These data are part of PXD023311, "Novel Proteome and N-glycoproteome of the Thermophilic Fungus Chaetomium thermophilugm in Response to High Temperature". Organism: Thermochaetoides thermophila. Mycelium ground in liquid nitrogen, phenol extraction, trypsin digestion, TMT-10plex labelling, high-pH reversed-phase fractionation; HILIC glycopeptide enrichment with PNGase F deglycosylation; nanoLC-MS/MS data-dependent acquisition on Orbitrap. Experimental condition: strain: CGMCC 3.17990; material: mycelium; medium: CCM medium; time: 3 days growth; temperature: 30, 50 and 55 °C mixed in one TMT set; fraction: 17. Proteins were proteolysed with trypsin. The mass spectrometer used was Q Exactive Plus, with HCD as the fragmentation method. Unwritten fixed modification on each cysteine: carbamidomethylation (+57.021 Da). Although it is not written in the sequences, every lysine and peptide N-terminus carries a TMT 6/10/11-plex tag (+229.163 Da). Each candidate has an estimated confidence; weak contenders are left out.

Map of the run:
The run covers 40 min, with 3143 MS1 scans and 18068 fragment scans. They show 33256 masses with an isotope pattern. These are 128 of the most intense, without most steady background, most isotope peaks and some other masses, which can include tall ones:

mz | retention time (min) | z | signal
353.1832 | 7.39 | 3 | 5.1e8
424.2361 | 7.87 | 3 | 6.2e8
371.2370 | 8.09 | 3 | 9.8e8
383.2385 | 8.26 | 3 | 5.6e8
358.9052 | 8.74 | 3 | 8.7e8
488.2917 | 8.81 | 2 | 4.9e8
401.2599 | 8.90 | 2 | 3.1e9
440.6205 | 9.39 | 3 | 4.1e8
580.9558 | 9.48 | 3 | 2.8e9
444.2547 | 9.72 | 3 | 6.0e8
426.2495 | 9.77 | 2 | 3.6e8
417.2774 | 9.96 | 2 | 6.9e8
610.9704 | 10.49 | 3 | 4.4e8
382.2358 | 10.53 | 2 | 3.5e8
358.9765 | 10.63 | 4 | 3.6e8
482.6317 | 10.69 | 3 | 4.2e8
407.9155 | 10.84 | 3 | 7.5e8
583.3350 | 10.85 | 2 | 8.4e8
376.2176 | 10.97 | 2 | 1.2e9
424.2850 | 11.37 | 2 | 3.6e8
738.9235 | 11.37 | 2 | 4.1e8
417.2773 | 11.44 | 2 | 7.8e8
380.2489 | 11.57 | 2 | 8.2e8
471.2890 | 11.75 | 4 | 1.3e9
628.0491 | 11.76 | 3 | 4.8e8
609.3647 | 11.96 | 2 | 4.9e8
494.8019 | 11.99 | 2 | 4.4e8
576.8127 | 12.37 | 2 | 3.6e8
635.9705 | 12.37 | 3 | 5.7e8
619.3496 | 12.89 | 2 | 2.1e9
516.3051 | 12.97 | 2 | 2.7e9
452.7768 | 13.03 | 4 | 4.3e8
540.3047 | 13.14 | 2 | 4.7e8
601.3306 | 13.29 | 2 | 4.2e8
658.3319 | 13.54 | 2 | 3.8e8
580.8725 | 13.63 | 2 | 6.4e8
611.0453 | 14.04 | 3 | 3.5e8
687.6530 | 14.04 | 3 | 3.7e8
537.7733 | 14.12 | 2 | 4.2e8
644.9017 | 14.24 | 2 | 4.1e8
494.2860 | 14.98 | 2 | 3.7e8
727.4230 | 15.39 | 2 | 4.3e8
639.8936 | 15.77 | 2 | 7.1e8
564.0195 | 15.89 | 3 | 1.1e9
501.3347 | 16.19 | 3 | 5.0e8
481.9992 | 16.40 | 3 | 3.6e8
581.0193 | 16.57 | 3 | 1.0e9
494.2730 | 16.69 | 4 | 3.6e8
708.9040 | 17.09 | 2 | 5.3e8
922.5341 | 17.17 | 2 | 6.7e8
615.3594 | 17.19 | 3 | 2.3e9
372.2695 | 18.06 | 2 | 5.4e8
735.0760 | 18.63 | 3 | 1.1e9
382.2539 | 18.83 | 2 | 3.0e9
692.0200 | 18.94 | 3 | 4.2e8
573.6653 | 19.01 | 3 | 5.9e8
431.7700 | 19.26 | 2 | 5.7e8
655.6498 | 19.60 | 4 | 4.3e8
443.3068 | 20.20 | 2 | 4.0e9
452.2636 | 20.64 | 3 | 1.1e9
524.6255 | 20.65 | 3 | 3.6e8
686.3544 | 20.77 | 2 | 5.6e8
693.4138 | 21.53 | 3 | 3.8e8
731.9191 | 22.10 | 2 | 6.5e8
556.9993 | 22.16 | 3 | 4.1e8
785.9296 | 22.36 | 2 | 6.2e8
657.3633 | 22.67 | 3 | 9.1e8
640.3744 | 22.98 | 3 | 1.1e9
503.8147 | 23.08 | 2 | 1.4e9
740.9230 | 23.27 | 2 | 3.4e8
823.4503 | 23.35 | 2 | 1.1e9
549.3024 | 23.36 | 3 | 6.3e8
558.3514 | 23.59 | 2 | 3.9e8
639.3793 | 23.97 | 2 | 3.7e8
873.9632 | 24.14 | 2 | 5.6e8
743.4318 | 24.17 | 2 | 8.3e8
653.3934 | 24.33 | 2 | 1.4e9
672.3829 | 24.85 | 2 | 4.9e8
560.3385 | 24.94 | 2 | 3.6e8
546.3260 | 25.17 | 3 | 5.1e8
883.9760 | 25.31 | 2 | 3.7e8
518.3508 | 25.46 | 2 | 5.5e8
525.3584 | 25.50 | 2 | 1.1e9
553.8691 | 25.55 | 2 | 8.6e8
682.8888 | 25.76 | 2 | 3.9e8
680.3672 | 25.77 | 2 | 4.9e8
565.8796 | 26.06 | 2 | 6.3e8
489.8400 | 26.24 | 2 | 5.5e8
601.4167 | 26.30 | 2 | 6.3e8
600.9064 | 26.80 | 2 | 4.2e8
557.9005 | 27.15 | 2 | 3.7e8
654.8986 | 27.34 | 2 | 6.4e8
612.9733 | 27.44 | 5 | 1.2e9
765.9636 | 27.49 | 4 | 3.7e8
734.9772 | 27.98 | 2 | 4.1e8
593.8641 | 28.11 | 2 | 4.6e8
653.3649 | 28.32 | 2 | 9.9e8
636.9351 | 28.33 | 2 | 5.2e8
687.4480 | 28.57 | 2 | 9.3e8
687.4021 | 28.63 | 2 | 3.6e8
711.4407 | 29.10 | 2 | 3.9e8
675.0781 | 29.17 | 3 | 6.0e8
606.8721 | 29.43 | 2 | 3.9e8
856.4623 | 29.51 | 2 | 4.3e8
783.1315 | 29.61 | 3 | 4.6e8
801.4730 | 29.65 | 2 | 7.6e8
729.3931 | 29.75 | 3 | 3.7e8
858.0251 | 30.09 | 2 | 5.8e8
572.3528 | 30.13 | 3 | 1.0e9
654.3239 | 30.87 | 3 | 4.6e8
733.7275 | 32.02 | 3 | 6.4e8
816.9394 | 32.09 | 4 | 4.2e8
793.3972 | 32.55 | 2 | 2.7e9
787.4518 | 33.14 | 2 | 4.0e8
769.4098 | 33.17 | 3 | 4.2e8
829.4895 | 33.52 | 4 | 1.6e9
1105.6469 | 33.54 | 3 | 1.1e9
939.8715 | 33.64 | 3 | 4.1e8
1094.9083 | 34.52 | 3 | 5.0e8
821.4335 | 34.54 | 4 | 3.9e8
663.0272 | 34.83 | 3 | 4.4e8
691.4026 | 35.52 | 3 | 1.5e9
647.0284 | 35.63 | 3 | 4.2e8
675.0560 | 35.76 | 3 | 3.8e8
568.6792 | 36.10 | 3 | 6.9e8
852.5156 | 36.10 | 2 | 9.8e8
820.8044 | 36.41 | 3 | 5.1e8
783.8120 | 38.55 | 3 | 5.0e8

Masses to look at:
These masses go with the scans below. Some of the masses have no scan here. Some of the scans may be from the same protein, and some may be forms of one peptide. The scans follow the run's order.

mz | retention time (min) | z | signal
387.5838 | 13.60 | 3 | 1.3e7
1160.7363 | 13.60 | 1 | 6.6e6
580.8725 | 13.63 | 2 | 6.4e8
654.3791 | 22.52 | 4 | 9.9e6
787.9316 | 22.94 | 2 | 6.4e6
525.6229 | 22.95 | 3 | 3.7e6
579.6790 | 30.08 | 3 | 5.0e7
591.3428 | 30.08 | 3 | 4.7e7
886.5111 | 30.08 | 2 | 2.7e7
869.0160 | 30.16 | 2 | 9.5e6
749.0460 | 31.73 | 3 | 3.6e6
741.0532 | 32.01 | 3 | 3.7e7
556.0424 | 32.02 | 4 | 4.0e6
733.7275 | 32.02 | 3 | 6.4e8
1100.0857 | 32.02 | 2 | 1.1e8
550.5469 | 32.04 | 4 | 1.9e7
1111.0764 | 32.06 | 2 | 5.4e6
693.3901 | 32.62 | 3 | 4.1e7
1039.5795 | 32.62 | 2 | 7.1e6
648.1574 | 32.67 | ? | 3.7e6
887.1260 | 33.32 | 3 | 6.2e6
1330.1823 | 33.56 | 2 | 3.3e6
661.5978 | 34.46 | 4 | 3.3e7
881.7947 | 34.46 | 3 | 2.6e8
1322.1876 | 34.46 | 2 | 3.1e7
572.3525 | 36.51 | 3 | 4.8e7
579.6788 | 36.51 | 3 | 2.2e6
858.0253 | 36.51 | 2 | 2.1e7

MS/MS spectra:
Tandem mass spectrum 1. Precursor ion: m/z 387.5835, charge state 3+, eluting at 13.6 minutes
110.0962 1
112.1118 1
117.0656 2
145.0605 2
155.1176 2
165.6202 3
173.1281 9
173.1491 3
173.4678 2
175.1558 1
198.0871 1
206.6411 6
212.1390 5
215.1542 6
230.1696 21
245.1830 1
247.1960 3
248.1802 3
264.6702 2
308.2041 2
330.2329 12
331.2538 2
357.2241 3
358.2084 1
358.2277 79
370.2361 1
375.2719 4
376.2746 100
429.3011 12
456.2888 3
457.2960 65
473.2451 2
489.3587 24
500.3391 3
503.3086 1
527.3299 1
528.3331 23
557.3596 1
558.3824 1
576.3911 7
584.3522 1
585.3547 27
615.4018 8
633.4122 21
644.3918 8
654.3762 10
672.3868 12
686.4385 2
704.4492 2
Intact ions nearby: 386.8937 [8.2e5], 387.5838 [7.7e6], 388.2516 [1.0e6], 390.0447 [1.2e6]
Peak identities: 376.27 -> y1+ | 489.36 -> y2+ | 245.18 -> y2++ | 576.39 -> y3+ | 633.41 -> y4+ | 704.45 -> y5+ | 358.23 -> b1+ | 457.30 -> b2+ | 528.33 -> b3+ | 585.35 -> b4+ | 672.39 -> b5+ | 558.38 -> y3-H2O+ | 615.40 -> y4-H2O+ | 308.20 -> y4-H2O++ | 686.44 -> y5-H2O+ | 654.38 -> b5-H2O+ | 330.23 -> a1+ | 429.30 -> a2+ | 500.34 -> a3+ | 557.36 -> a4+ | 644.39 -> a5+ | 117.07 -> internal-GS-CO | 145.06 -> internal-GS | 230.17 -> tag ion
Possible identities:
* QVAGSLK | 0.99
Protein: ATP synthase subunit alpha (CTHT_0073120, G0SHR7, Chaetomium thermophilum)

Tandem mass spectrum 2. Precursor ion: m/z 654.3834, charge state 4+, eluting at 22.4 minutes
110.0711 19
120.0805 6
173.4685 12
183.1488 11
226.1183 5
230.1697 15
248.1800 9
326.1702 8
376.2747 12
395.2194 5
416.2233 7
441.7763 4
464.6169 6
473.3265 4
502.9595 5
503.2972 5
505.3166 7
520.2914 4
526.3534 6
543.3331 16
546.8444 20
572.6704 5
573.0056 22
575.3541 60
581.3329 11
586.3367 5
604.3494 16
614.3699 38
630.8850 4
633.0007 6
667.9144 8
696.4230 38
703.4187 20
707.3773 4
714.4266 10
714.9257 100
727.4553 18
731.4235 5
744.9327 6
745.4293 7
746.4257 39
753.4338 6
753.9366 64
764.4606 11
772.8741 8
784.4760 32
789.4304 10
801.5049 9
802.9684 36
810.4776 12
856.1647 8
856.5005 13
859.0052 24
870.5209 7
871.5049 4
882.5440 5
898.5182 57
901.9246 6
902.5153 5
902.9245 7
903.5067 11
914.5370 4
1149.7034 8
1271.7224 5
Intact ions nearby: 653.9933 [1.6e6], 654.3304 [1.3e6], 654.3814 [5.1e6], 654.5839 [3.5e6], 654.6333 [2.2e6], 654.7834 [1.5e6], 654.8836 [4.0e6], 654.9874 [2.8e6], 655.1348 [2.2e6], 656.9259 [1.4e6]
Peak identities: none
Possible identities: no peptide assigned

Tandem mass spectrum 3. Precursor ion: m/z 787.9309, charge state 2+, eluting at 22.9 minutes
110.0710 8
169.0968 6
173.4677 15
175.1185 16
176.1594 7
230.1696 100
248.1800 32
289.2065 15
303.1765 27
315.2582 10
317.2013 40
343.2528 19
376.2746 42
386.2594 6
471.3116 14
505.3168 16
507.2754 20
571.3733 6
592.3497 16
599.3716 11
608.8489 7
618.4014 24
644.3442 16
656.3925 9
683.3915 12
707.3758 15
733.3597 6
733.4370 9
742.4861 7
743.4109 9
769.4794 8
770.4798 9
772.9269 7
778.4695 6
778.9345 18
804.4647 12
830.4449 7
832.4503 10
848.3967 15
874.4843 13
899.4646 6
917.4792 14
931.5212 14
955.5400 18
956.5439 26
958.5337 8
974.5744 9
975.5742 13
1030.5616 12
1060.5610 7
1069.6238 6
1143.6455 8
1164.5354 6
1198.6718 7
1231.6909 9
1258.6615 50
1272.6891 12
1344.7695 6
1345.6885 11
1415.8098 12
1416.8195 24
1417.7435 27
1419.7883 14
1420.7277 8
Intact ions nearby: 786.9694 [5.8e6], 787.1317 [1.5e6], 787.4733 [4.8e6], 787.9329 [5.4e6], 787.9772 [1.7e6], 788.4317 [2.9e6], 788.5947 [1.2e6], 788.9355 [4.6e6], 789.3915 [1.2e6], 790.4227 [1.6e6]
Peak identities: 175.12 -> y1+ | 303.18 -> y2+ | 832.45 -> y7+ | 931.52 -> y8+ | 1060.56 -> y9+ | 1258.66 -> y11+ | 317.20 -> b1+ | 644.34 -> b4+ | 743.41 -> b5+ | 830.44 -> b6+ | 917.48 -> b7+ | 1030.56 -> b8+ | 1143.65 -> b9+ | 1272.69 -> b10+ | 899.46 -> b7-H2O+ | 289.21 -> a1+ | 386.26 -> a2+ | 230.17 -> tag ion
Possible identities:
* SPTEVSSILEQR | 0.99
Protein: ATP synthase subunit alpha (CTHT_0073120, G0SHR7, Chaetomium thermophilum)

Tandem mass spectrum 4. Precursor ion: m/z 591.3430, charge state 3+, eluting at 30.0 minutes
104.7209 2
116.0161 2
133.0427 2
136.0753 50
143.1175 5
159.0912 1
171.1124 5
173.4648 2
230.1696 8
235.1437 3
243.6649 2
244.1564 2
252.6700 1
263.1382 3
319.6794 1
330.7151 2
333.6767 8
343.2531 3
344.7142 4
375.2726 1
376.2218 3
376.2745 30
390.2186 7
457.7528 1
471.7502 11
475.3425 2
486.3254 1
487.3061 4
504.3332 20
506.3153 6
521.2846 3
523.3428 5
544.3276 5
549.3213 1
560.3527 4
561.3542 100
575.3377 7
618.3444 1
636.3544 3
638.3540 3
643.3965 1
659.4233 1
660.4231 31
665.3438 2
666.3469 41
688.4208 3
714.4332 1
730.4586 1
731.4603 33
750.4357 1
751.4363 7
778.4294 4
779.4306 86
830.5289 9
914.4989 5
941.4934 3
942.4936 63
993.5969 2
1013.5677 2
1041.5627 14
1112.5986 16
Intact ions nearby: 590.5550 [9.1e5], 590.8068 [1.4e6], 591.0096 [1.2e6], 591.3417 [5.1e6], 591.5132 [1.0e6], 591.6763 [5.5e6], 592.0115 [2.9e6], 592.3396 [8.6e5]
Peak identities: 376.27 -> y1+ | 504.33 -> y2+ | 252.67 -> y2++ | 561.35 -> y3+ | 660.42 -> y4+ | 330.72 -> y4++ | 731.46 -> y5+ | 830.53 -> y6+ | 993.60 -> y7+ | 343.25 -> b1+ | 506.32 -> b2+ | 666.35 -> b3+ | 779.43 -> b4+ | 942.49 -> b5+ | 1041.56 -> b6+ | 1112.60 -> b7+ | 486.33 -> y2-H2O+ | 487.31 -> y2-NH3+ | 244.16 -> y2-NH3++ | 544.33 -> y3-NH3+ | 643.40 -> y4-NH3+ | 714.43 -> y5-NH3+ | 638.35 -> a3+ | 751.44 -> a4+ | 914.50 -> a5+ | 1013.57 -> a6+ | 143.12 -> internal-VA-CO | 171.11 -> internal-VA | 235.14 -> internal-YV-CO | 263.14 -> internal-YV | 376.22 -> internal-IYV | 133.04 -> immonium C(cam) | 136.08 -> immonium Y | 230.17 -> tag ion
Possible identities:
* LYCIYVAVGQK | 0.99
Protein: ATP synthase subunit alpha (CTHT_0073120, G0SHR7, Chaetomium thermophilum)

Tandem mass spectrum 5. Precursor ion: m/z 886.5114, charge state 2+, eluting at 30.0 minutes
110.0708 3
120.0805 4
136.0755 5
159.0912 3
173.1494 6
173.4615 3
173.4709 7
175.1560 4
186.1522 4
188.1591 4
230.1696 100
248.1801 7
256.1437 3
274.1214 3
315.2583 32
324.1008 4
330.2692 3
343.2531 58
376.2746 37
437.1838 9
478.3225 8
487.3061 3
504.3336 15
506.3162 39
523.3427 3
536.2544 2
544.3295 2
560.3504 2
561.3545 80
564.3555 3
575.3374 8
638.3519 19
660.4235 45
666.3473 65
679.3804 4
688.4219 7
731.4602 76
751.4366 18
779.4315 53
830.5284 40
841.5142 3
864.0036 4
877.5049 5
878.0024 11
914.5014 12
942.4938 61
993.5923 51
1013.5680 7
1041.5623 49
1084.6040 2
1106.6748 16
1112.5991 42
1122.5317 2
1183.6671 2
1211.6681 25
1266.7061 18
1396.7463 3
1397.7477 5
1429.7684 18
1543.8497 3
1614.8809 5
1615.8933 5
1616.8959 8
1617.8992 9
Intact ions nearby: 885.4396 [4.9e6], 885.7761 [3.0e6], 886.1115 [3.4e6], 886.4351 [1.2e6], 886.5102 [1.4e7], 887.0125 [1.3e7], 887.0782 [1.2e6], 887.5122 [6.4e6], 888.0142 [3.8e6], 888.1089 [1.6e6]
The same neutral mass as scan 4, at another charge and at about the same time. Recurring here: that scan's b7+, y1+, y2+, y3+, y4+, y5+, y6+ and y7+.
Peak identities: 376.27 -> y1+ | 504.33 -> y2+ | 561.35 -> y3+ | 660.42 -> y4+ | 731.46 -> y5+ | 830.53 -> y6+ | 993.59 -> y7+ | 1106.67 -> y8+ | 1266.71 -> y9+ | 1429.77 -> y10+ | 343.25 -> b1+ | 506.32 -> b2+ | 666.35 -> b3+ | 779.43 -> b4+ | 942.49 -> b5+ | 1041.56 -> b6+ | 1112.60 -> b7+ | 1211.67 -> b8+ | 1396.75 -> b10+ | 487.31 -> y2-NH3+ | 544.33 -> y3-NH3+ | 315.26 -> a1+ | 478.32 -> a2+ | 638.35 -> a3+ | 751.44 -> a4+ | 914.50 -> a5+ | 1013.57 -> a6+ | 1084.60 -> a7+ | 1183.67 -> a8+ | 877.50 -> precursor-H2O++ | 878.00 -> precursor-NH3++ | 274.12 -> internal-CI | 324.10 -> internal-YC | 437.18 -> internal-YCI | 536.25 -> internal-CIYV | 136.08 -> immonium Y | 230.17 -> tag ion | 1397.75 -> b10+ M+1
Possible identities:
* LYCIYVAVGQK | 0.99
Protein: ATP synthase subunit alpha (CTHT_0073120, G0SHR7, Chaetomium thermophilum)

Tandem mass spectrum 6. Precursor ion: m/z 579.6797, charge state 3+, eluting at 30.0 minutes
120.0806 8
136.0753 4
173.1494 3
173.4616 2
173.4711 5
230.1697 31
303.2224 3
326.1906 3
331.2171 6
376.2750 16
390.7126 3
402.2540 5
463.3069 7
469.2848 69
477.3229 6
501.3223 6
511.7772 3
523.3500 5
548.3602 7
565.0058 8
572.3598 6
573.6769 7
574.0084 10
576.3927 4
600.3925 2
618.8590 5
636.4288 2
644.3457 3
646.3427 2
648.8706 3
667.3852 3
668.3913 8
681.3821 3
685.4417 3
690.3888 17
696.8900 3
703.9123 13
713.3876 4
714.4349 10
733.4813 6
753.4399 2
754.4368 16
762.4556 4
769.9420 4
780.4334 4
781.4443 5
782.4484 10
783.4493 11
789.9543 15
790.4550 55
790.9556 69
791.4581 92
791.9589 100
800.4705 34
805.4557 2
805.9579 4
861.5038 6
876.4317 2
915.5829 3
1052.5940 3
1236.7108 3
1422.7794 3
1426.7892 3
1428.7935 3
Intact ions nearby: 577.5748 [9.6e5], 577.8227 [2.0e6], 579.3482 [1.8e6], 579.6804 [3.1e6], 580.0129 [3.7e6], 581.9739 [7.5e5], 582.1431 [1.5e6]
Peak identities: none
Possible identities: no reliable match

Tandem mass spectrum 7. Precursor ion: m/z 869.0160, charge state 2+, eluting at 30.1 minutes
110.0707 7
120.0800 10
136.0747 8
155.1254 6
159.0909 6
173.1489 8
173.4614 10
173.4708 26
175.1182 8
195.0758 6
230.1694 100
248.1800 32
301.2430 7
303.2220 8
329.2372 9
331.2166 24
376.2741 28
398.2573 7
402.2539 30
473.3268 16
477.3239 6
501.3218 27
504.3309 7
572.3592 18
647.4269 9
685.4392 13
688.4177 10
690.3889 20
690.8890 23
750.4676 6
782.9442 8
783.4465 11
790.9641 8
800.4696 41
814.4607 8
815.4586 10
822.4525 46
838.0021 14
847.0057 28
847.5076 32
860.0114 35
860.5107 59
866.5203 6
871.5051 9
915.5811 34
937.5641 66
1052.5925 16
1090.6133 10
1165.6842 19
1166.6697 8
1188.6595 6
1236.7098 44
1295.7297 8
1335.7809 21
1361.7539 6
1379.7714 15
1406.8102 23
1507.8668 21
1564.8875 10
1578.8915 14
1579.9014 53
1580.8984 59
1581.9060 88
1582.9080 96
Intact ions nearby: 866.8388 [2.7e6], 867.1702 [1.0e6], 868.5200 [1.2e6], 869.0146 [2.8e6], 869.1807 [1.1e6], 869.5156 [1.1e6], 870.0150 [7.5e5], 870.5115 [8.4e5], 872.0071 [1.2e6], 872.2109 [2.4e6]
Peak identities: none
Possible identities: unassigned

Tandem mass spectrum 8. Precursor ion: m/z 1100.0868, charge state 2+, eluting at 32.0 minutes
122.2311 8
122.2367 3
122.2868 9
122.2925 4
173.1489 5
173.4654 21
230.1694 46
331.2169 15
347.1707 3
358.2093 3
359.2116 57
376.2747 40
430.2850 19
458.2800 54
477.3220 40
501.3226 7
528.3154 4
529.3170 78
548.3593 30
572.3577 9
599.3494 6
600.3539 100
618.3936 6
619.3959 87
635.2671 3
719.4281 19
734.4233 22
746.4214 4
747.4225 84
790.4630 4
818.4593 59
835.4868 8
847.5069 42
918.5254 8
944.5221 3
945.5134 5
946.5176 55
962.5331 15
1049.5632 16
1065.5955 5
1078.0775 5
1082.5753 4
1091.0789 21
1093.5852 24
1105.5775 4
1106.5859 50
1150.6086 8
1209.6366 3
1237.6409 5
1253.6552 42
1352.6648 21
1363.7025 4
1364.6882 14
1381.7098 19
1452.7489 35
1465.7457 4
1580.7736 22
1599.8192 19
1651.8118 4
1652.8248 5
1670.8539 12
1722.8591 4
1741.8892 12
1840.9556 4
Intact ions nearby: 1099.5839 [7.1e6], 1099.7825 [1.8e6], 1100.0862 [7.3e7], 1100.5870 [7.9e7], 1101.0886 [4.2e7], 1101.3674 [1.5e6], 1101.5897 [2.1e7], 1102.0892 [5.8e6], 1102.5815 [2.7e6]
Peak identities: 376.27 -> y1+ | 477.32 -> y2+ | 548.36 -> y3+ | 619.40 -> y4+ | 734.42 -> y5+ | 847.51 -> y6+ | 962.53 -> y7+ | 1049.56 -> y8+ | 1106.59 -> y9+ | 1253.66 -> y10+ | 1381.71 -> y11+ | 1452.75 -> y12+ | 1599.82 -> y13+ | 1670.85 -> y14+ | 1741.89 -> y15+ | 1840.96 -> y16+ | 359.21 -> b1+ | 458.28 -> b2+ | 529.32 -> b3+ | 600.35 -> b4+ | 747.42 -> b5+ | 818.46 -> b6+ | 946.52 -> b7+ | 1093.59 -> b8+ | 1150.61 -> b9+ | 1237.64 -> b10+ | 1352.66 -> b11+ | 1465.75 -> b12+ | 1580.77 -> b13+ | 1651.81 -> b14+ | 1722.86 -> b15+ | 944.52 -> y7-H2O+ | 945.51 -> y7-NH3+ | 1363.70 -> y11-H2O+ | 1364.69 -> y11-NH3+ | 331.22 -> a1+ | 430.29 -> a2+ | 501.32 -> a3+ | 572.36 -> a4+ | 719.43 -> a5+ | 790.46 -> a6+ | 918.53 -> a7+ | 1065.60 -> a8+ | 1209.64 -> a10+ | 1091.08 -> precursor-H2O++ | 347.17 -> internal-FAQ | 230.17 -> tag ion | 1652.82 -> b14+ M+1
Possible identities:
* EVAAFAQFGSDLDAATK | 0.99
Protein: ATP synthase subunit alpha (CTHT_0073120, G0SHR7, Chaetomium thermophilum)

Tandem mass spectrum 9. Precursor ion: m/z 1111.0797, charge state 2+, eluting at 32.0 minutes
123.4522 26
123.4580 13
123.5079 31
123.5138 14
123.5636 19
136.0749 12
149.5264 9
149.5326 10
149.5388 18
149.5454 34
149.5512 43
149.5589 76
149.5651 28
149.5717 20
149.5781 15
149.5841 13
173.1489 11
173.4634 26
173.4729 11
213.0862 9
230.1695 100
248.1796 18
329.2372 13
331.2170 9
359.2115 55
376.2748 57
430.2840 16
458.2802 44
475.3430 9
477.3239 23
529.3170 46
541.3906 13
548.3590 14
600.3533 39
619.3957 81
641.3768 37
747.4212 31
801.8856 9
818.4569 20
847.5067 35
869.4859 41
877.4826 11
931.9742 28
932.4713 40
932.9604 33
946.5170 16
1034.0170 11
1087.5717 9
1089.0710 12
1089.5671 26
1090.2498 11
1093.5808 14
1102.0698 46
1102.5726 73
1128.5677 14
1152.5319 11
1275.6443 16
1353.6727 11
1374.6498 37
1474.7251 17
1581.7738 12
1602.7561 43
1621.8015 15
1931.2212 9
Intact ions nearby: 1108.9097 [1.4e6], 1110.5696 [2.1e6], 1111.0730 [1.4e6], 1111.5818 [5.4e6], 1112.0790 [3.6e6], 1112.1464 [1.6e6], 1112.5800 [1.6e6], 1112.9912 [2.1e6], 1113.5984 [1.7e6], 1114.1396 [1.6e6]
Relative to scan 8, this peptide measures about 21.99 Da heavier. The peaks in common include scan 8's b6+, b7+, b8+, y1+, y2+, y3+, y4+ and y6+. Moved by the same mass: scan 8's b11+ to 1374.65, b13+ to 1602.76, y9+ to 1128.57, y10+ to 1275.64, y12+ to 1474.73.
Peak identities: 376.27 -> y1+ | 477.32 -> y2+ | 548.36 -> y3+ | 619.40 -> y4+ | 847.51 -> y6+ | 1128.57 -> y9+ | 1275.64 -> y10+ | 1474.73 -> y12+ | 1621.80 -> y13+ | 931.97 -> y16++ | 359.21 -> b1+ | 458.28 -> b2+ | 529.32 -> b3+ | 600.35 -> b4+ | 747.42 -> b5+ | 818.46 -> b6+ | 946.52 -> b7+ | 1093.58 -> b8+ | 1374.65 -> b11+ | 1602.76 -> b13+ | 331.22 -> a1+ | 430.28 -> a2+ | 1102.07 -> precursor-H2O++ | 1102.57 -> precursor-NH3++ | 230.17 -> tag ion | 932.47 -> y16++ M+1
Possible identities:
* EVAAFAQFGSDLDAATK + a sodium ion in place of a proton (+21.982 Da) (site open) | 0.90
Protein: ATP synthase subunit alpha (CTHT_0073120, G0SHR7, Chaetomium thermophilum)

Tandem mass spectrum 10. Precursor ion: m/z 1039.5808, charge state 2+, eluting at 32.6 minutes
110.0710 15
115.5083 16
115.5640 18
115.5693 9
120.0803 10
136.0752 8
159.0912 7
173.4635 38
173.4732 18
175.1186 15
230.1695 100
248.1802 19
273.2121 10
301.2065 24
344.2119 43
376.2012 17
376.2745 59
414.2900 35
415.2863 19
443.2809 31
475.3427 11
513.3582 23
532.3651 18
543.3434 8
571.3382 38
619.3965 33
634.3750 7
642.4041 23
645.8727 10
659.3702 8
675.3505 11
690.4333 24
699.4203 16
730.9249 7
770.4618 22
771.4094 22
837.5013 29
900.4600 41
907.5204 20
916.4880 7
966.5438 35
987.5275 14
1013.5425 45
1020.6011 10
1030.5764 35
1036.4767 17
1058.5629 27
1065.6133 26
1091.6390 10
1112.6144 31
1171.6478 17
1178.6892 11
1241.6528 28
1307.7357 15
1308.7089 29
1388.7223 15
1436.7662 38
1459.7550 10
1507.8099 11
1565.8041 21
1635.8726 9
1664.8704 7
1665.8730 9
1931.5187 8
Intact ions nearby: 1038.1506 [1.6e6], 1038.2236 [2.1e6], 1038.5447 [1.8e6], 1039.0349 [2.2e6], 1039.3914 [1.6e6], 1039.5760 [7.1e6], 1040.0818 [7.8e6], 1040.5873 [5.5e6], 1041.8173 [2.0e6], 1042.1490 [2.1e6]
Peak identities: 376.27 -> y1+ | 475.34 -> y2+ | 532.37 -> y3+ | 619.40 -> y4+ | 690.43 -> y5+ | 837.50 -> y6+ | 966.54 -> y7+ | 1065.61 -> y8+ | 1178.69 -> y9+ | 1307.74 -> y10+ | 1436.77 -> y11+ | 1507.81 -> y12+ | 1635.87 -> y13+ | 344.21 -> b1+ | 443.28 -> b2+ | 571.34 -> b3+ | 900.46 -> b6+ | 1013.54 -> b7+ | 1112.61 -> b8+ | 1241.65 -> b9+ | 1388.72 -> b10+ | 1459.76 -> b11+ | 415.29 -> a2+ | 543.34 -> a3+ | 1030.58 -> precursor-H2O++ | 120.08 -> immonium F | 230.17 -> tag ion
Possible identities:
* NVQAEELVEFASGVK | 0.99
Protein: ATP synthase subunit alpha (CTHT_0073120, G0SHR7, Chaetomium thermophilum)

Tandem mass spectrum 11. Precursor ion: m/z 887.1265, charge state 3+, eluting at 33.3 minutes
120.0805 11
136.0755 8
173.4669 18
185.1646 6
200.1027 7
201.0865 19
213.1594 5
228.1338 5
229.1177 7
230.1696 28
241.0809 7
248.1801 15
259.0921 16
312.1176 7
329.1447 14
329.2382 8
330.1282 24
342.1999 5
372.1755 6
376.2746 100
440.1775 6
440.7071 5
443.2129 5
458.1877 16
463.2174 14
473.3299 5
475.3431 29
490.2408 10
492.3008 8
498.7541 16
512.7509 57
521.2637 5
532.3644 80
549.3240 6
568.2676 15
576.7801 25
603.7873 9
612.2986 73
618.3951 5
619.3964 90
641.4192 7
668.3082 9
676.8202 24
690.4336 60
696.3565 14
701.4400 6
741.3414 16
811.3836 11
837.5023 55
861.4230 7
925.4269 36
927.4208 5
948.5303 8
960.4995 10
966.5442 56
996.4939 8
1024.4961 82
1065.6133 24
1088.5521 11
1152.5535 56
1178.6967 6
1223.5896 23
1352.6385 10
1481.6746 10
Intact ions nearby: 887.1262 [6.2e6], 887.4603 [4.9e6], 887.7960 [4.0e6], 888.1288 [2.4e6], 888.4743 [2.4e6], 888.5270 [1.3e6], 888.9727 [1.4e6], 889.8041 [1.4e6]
Compared with scan 10, this peptide measures about 581.21 Da heavier. Shared peaks include that scan's y2+, y3+, y4+, y5+, y6+, y7+, y8+ and y9+. Shifted by that mass: that scan's b1+ to 925.43 (b6+ here), b2+ to 1024.50 (b7+ here), b3+ to 1152.55 (b8+ here), b6+ to 1481.67 (b11+ here).
Peak identities: 376.27 -> y1+ | 475.34 -> y2+ | 532.36 -> y3+ | 619.40 -> y4+ | 690.43 -> y5+ | 837.50 -> y6+ | 966.54 -> y7+ | 1065.61 -> y8+ | 1178.70 -> y9+ | 329.24 -> b1+ | 492.30 -> b2+ | 549.32 -> b3+ | 696.36 -> b4+ | 811.38 -> b5+ | 925.43 -> b6+ | 1024.50 -> b7+ | 1152.55 -> b8+ | 1223.59 -> b9+ | 1352.64 -> b10+ | 1481.67 -> b11+ | 948.53 -> y7-H2O+ | 861.42 -> b6-CH4SO+ | 960.50 -> b7-CH4SO+ | 1088.55 -> b8-CH4SO+ | 996.49 -> a7+ | 185.16 -> internal-LV-CO | 200.10 -> internal-QA | 201.09 -> internal-AE | 213.16 -> internal-LV | 228.13 -> internal-VQ | 229.12 -> internal-VE | 241.08 -> internal-EE-H2O | 259.09 -> internal-EE | 312.12 -> internal-AEE-H2O | 329.14 -> internal-N[+0.9840]NV | 330.13 -> internal-AEE | 342.20 -> internal-ELV | 372.18 -> internal-EEL | 443.21 -> internal-AEEL | 458.19 -> internal-QAEE | 120.08 -> immonium F | 136.08 -> immonium Y | 230.17 -> tag ion
Possible identities:
* VYGM[+15.9949]N[+0.9840]NVQAEELVEFASGVK | 0.95
* VYGM[+15.9949]NN[+0.9840]VQAEELVEFASGVK | 0.05
Too few site-determining ions to place the modification firmly.
Protein: ATP synthase subunit alpha (CTHT_0073120, G0SHR7, Chaetomium thermophilum)

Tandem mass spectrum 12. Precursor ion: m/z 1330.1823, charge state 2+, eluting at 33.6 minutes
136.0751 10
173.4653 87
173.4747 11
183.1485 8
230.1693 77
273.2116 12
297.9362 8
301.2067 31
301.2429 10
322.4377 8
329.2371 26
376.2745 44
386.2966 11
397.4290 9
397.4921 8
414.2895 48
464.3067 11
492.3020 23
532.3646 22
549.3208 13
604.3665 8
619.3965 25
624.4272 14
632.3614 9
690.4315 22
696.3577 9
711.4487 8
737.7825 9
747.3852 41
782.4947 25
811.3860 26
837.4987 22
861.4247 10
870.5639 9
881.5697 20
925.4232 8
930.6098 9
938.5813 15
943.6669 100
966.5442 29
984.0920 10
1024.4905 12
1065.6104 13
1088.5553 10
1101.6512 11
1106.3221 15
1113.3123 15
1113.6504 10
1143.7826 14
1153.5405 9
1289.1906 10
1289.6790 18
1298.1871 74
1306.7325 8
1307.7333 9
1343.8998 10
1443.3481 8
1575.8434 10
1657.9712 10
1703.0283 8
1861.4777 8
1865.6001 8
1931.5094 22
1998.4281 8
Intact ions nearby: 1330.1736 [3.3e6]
The same neutral mass as scan 11, at another charge and at about the same time. The peaks in common include that scan's b7+, y1+, y3+, y4+, y5+, y6+, y7+ and y8+.
Peak identities: 376.27 -> y1+ | 532.36 -> y3+ | 619.40 -> y4+ | 690.43 -> y5+ | 837.50 -> y6+ | 966.54 -> y7+ | 1065.61 -> y8+ | 1307.73 -> y10+ | 329.24 -> b1+ | 492.30 -> b2+ | 549.32 -> b3+ | 696.36 -> b4+ | 811.39 -> b5+ | 925.42 -> b6+ | 1024.49 -> b7+ | 632.36 -> b4-CH4SO+ | 747.39 -> b5-CH4SO+ | 861.42 -> b6-CH4SO+ | 1088.56 -> b8-CH4SO+ | 301.24 -> a1+ | 464.31 -> a2+ | 1298.19 -> precursor-CH4SO++ | 136.08 -> immonium Y | 230.17 -> tag ion
Possible identities:
* VYGM[+15.9949]N[+0.9840]NVQAEELVEFASGVK | 0.95
Protein: ATP synthase subunit alpha (CTHT_0073120, G0SHR7, Chaetomium thermophilum)

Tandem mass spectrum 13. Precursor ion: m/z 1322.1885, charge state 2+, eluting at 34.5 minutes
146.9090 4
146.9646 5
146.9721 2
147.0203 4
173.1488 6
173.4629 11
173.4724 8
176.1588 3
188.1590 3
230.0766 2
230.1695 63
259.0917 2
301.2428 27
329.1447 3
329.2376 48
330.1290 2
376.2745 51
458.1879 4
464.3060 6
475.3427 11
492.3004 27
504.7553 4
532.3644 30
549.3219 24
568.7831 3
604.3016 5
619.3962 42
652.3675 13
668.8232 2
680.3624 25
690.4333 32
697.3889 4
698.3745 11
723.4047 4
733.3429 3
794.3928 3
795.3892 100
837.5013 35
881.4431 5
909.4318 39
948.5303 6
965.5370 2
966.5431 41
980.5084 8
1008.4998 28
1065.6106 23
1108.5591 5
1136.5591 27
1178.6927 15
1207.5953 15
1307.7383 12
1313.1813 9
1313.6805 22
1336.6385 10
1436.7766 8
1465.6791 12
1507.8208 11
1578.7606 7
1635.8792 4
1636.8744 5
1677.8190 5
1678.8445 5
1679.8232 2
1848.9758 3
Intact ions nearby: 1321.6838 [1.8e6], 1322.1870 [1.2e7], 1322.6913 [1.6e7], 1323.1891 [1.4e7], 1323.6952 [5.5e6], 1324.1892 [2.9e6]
Compared with scan 12, the neutral mass is about 15.99 Da lighter. Recurring here: scan 12's y1+, y3+, y4+, y5+, y6+, y7+, y8+ and y10+. Moved by the same mass: scan 12's b4+ to 680.36, b5+ to 795.39, b6+ to 909.43, b7+ to 1008.50.
Peak identities: 376.27 -> y1+ | 475.34 -> y2+ | 532.36 -> y3+ | 619.40 -> y4+ | 690.43 -> y5+ | 837.50 -> y6+ | 966.54 -> y7+ | 1065.61 -> y8+ | 1178.69 -> y9+ | 1307.74 -> y10+ | 1436.78 -> y11+ | 1507.82 -> y12+ | 1635.88 -> y13+ | 1848.98 -> y15+ | 329.24 -> b1+ | 492.30 -> b2+ | 549.32 -> b3+ | 680.36 -> b4+ | 795.39 -> b5+ | 909.43 -> b6+ | 1008.50 -> b7+ | 1136.56 -> b8+ | 1207.60 -> b9+ | 1336.64 -> b10+ | 1465.68 -> b11+ | 1578.76 -> b12+ | 1677.82 -> b13+ | 948.53 -> y7-H2O+ | 301.24 -> a1+ | 464.31 -> a2+ | 652.37 -> a4+ | 980.51 -> a7+ | 1108.56 -> a8+ | 1313.18 -> precursor-H2O++ | 1313.68 -> precursor-NH3++ | 230.08 -> internal-N[+0.9840]N | 259.09 -> internal-EE | 329.14 -> internal-N[+0.9840]NV | 330.13 -> internal-AEE | 458.19 -> internal-QAEE | 230.17 -> tag ion | 1636.87 -> y13+ M+1
Possible identities:
* VYGMN[+0.9840]NVQAEELVEFASGVK | 0.98
Protein: ATP synthase subunit alpha (CTHT_0073120, G0SHR7, Chaetomium thermophilum)

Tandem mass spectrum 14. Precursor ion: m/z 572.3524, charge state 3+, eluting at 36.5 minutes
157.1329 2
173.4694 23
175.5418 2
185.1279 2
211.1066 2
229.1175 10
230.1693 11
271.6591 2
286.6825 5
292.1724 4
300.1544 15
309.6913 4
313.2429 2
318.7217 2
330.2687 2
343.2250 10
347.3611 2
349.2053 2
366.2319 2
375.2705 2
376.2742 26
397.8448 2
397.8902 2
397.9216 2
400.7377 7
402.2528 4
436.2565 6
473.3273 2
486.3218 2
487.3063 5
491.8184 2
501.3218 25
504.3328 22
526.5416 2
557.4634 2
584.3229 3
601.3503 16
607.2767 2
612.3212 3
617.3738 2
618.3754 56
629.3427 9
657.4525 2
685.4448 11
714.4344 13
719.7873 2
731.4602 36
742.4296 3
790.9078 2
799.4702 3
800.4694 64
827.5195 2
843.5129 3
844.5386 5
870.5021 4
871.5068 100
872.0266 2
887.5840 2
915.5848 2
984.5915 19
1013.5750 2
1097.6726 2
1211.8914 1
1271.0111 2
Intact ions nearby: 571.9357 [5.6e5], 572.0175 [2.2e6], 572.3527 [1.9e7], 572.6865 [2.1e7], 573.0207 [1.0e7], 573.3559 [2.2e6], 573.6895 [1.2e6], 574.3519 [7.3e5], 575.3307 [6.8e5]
Peak identities: 376.27 -> y1+ | 504.33 -> y2+ | 618.38 -> y3+ | 309.69 -> y3++ | 731.46 -> y4+ | 366.23 -> y4++ | 844.54 -> y5+ | 915.58 -> y6+ | 402.25 -> b2+ | 501.32 -> b3+ | 685.44 -> b5+ | 800.47 -> b6+ | 871.51 -> b7+ | 984.59 -> b8+ | 1097.67 -> b9+ | 486.32 -> y2-H2O+ | 487.31 -> y2-NH3+ | 601.35 -> y3-NH3+ | 714.43 -> y4-NH3+ | 827.52 -> y5-NH3+ | 1013.58 -> y7-NH3+ | 473.33 -> a3+ | 657.45 -> a5+ | 843.51 -> a7+ | 157.13 -> internal-AL-CO | 185.13 -> internal-AL | 229.12 -> internal-LD | 300.15 -> internal-ALD | 230.17 -> tag ion
Possible identities:
* TAVALDAILNQK | 0.99
Protein: ATP synthase subunit alpha (CTHT_0073120, G0SHR7, Chaetomium thermophilum)

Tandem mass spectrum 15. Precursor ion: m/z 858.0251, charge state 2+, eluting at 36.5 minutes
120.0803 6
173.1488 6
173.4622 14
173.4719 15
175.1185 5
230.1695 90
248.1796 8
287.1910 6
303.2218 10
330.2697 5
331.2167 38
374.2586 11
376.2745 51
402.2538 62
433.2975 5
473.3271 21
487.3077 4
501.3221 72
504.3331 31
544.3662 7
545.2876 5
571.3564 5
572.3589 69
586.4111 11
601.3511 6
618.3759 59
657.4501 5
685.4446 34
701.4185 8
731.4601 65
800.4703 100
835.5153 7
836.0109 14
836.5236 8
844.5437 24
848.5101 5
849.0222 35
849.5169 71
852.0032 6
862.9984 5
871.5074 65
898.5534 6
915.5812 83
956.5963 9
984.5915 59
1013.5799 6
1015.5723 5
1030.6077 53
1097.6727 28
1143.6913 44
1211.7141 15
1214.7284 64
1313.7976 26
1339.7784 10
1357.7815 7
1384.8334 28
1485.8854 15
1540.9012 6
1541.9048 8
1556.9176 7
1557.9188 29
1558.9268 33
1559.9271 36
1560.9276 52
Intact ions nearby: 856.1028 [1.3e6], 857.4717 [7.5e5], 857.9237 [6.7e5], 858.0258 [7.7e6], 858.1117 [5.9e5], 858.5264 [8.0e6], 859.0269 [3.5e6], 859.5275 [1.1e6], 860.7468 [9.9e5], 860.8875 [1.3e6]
Same neutral mass as scan 14, in a different charge state and at about the same time. Recurring here: scan 14's b8+, b9+, y1+, y2+, y3+, y4+, y5+ and y6+.
Peak identities: 376.27 -> y1+ | 504.33 -> y2+ | 618.38 -> y3+ | 731.46 -> y4+ | 844.54 -> y5+ | 915.58 -> y6+ | 1030.61 -> y7+ | 1143.69 -> y8+ | 1214.73 -> y9+ | 1313.80 -> y10+ | 1384.83 -> y11+ | 331.22 -> b1+ | 402.25 -> b2+ | 501.32 -> b3+ | 572.36 -> b4+ | 685.44 -> b5+ | 800.47 -> b6+ | 871.51 -> b7+ | 984.59 -> b8+ | 1097.67 -> b9+ | 1211.71 -> b10+ | 1339.78 -> b11+ | 487.31 -> y2-NH3+ | 601.35 -> y3-NH3+ | 898.55 -> y6-NH3+ | 1013.58 -> y7-NH3+ | 303.22 -> a1+ | 374.26 -> a2+ | 473.33 -> a3+ | 544.37 -> a4+ | 657.45 -> a5+ | 956.60 -> a8+ | 849.02 -> precursor-H2O++ | 849.52 -> precursor-NH3++ | 230.17 -> tag ion
Possible identities:
* TAVALDAILNQK | 0.99
Protein: ATP synthase subunit alpha (CTHT_0073120, G0SHR7, Chaetomium thermophilum)

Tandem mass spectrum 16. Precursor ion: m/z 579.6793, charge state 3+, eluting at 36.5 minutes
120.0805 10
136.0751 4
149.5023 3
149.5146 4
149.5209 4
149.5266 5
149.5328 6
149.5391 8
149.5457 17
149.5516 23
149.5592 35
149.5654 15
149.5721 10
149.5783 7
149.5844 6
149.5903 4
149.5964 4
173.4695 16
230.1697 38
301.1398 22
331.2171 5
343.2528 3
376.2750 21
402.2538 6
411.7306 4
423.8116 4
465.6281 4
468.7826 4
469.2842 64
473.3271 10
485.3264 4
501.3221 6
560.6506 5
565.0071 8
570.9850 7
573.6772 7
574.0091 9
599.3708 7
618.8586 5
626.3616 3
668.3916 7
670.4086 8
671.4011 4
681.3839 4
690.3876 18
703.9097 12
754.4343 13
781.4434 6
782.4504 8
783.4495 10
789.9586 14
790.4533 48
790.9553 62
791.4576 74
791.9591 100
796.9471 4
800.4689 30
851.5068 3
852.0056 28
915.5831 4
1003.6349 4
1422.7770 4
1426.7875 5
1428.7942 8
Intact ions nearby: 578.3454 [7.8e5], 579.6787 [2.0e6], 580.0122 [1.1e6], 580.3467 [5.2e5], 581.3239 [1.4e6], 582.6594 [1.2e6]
Peak identities: none
Possible identities: no peptide assigned

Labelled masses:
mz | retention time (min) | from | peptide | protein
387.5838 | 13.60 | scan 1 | QVAGSLK | ATP synthase subunit alpha (G0SHR7)
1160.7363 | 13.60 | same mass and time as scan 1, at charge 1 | QVAGSLK | ATP synthase subunit alpha (G0SHR7)
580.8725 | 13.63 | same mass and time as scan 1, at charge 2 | QVAGSLK | ATP synthase subunit alpha (G0SHR7)
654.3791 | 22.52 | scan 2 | not assigned | -
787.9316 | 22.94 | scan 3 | SPTEVSSILEQR | ATP synthase subunit alpha (G0SHR7)
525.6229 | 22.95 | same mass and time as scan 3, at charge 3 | SPTEVSSILEQR | ATP synthase subunit alpha (G0SHR7)
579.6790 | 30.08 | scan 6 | not assigned | -
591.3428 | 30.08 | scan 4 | LYCIYVAVGQK | ATP synthase subunit alpha (G0SHR7)
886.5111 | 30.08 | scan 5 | LYCIYVAVGQK | ATP synthase subunit alpha (G0SHR7)
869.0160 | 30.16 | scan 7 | not assigned | -
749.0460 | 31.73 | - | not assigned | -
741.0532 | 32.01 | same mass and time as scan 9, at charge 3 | EVAAFAQFGSDLDAATK with a sodium ion in place of a proton (+21.982 Da); the site is not settled | ATP synthase subunit alpha (G0SHR7)
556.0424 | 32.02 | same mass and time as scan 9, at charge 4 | EVAAFAQFGSDLDAATK, carrying a sodium ion in place of a proton (+21.982 Da) at an undetermined site | ATP synthase subunit alpha (G0SHR7)
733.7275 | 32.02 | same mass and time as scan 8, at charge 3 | EVAAFAQFGSDLDAATK | ATP synthase subunit alpha (G0SHR7)
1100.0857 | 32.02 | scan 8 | EVAAFAQFGSDLDAATK | ATP synthase subunit alpha (G0SHR7)
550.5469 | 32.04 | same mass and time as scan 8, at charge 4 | EVAAFAQFGSDLDAATK | ATP synthase subunit alpha (G0SHR7)
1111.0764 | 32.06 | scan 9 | EVAAFAQFGSDLDAATK + a sodium ion in place of a proton (+21.982 Da) (site open) | ATP synthase subunit alpha (G0SHR7)
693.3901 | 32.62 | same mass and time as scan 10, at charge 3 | NVQAEELVEFASGVK | ATP synthase subunit alpha (G0SHR7)
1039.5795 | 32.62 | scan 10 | NVQAEELVEFASGVK | ATP synthase subunit alpha (G0SHR7)
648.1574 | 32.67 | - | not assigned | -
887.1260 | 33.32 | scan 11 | VYGM[+15.9949]N[+0.9840]NVQAEELVEFASGVK (site uncertain) | ATP synthase subunit alpha (G0SHR7)
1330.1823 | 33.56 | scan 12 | VYGM[+15.9949]N[+0.9840]NVQAEELVEFASGVK | ATP synthase subunit alpha (G0SHR7)
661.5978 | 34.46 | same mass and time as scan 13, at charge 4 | VYGMN[+0.9840]NVQAEELVEFASGVK | ATP synthase subunit alpha (G0SHR7)
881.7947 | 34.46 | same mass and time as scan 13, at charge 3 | VYGMN[+0.9840]NVQAEELVEFASGVK | ATP synthase subunit alpha (G0SHR7)
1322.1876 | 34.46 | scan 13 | VYGMN[+0.9840]NVQAEELVEFASGVK | ATP synthase subunit alpha (G0SHR7)
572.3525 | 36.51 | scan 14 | TAVALDAILNQK | ATP synthase subunit alpha (G0SHR7)
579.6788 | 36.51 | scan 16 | not assigned | -
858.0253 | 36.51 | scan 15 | TAVALDAILNQK | ATP synthase subunit alpha (G0SHR7)

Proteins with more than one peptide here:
- Scans 1, 3, 4, 5, 8, 9, 10, 11, 12, 13, 14 and 15: 7 peptides of ATP synthase subunit alpha (CTHT_0073120, G0SHR7, Chaetomium thermophilum). These scans cover residues 45-56, 82-101, 217-228, 240-250, 426-432 and 440-456 of its 552 residues.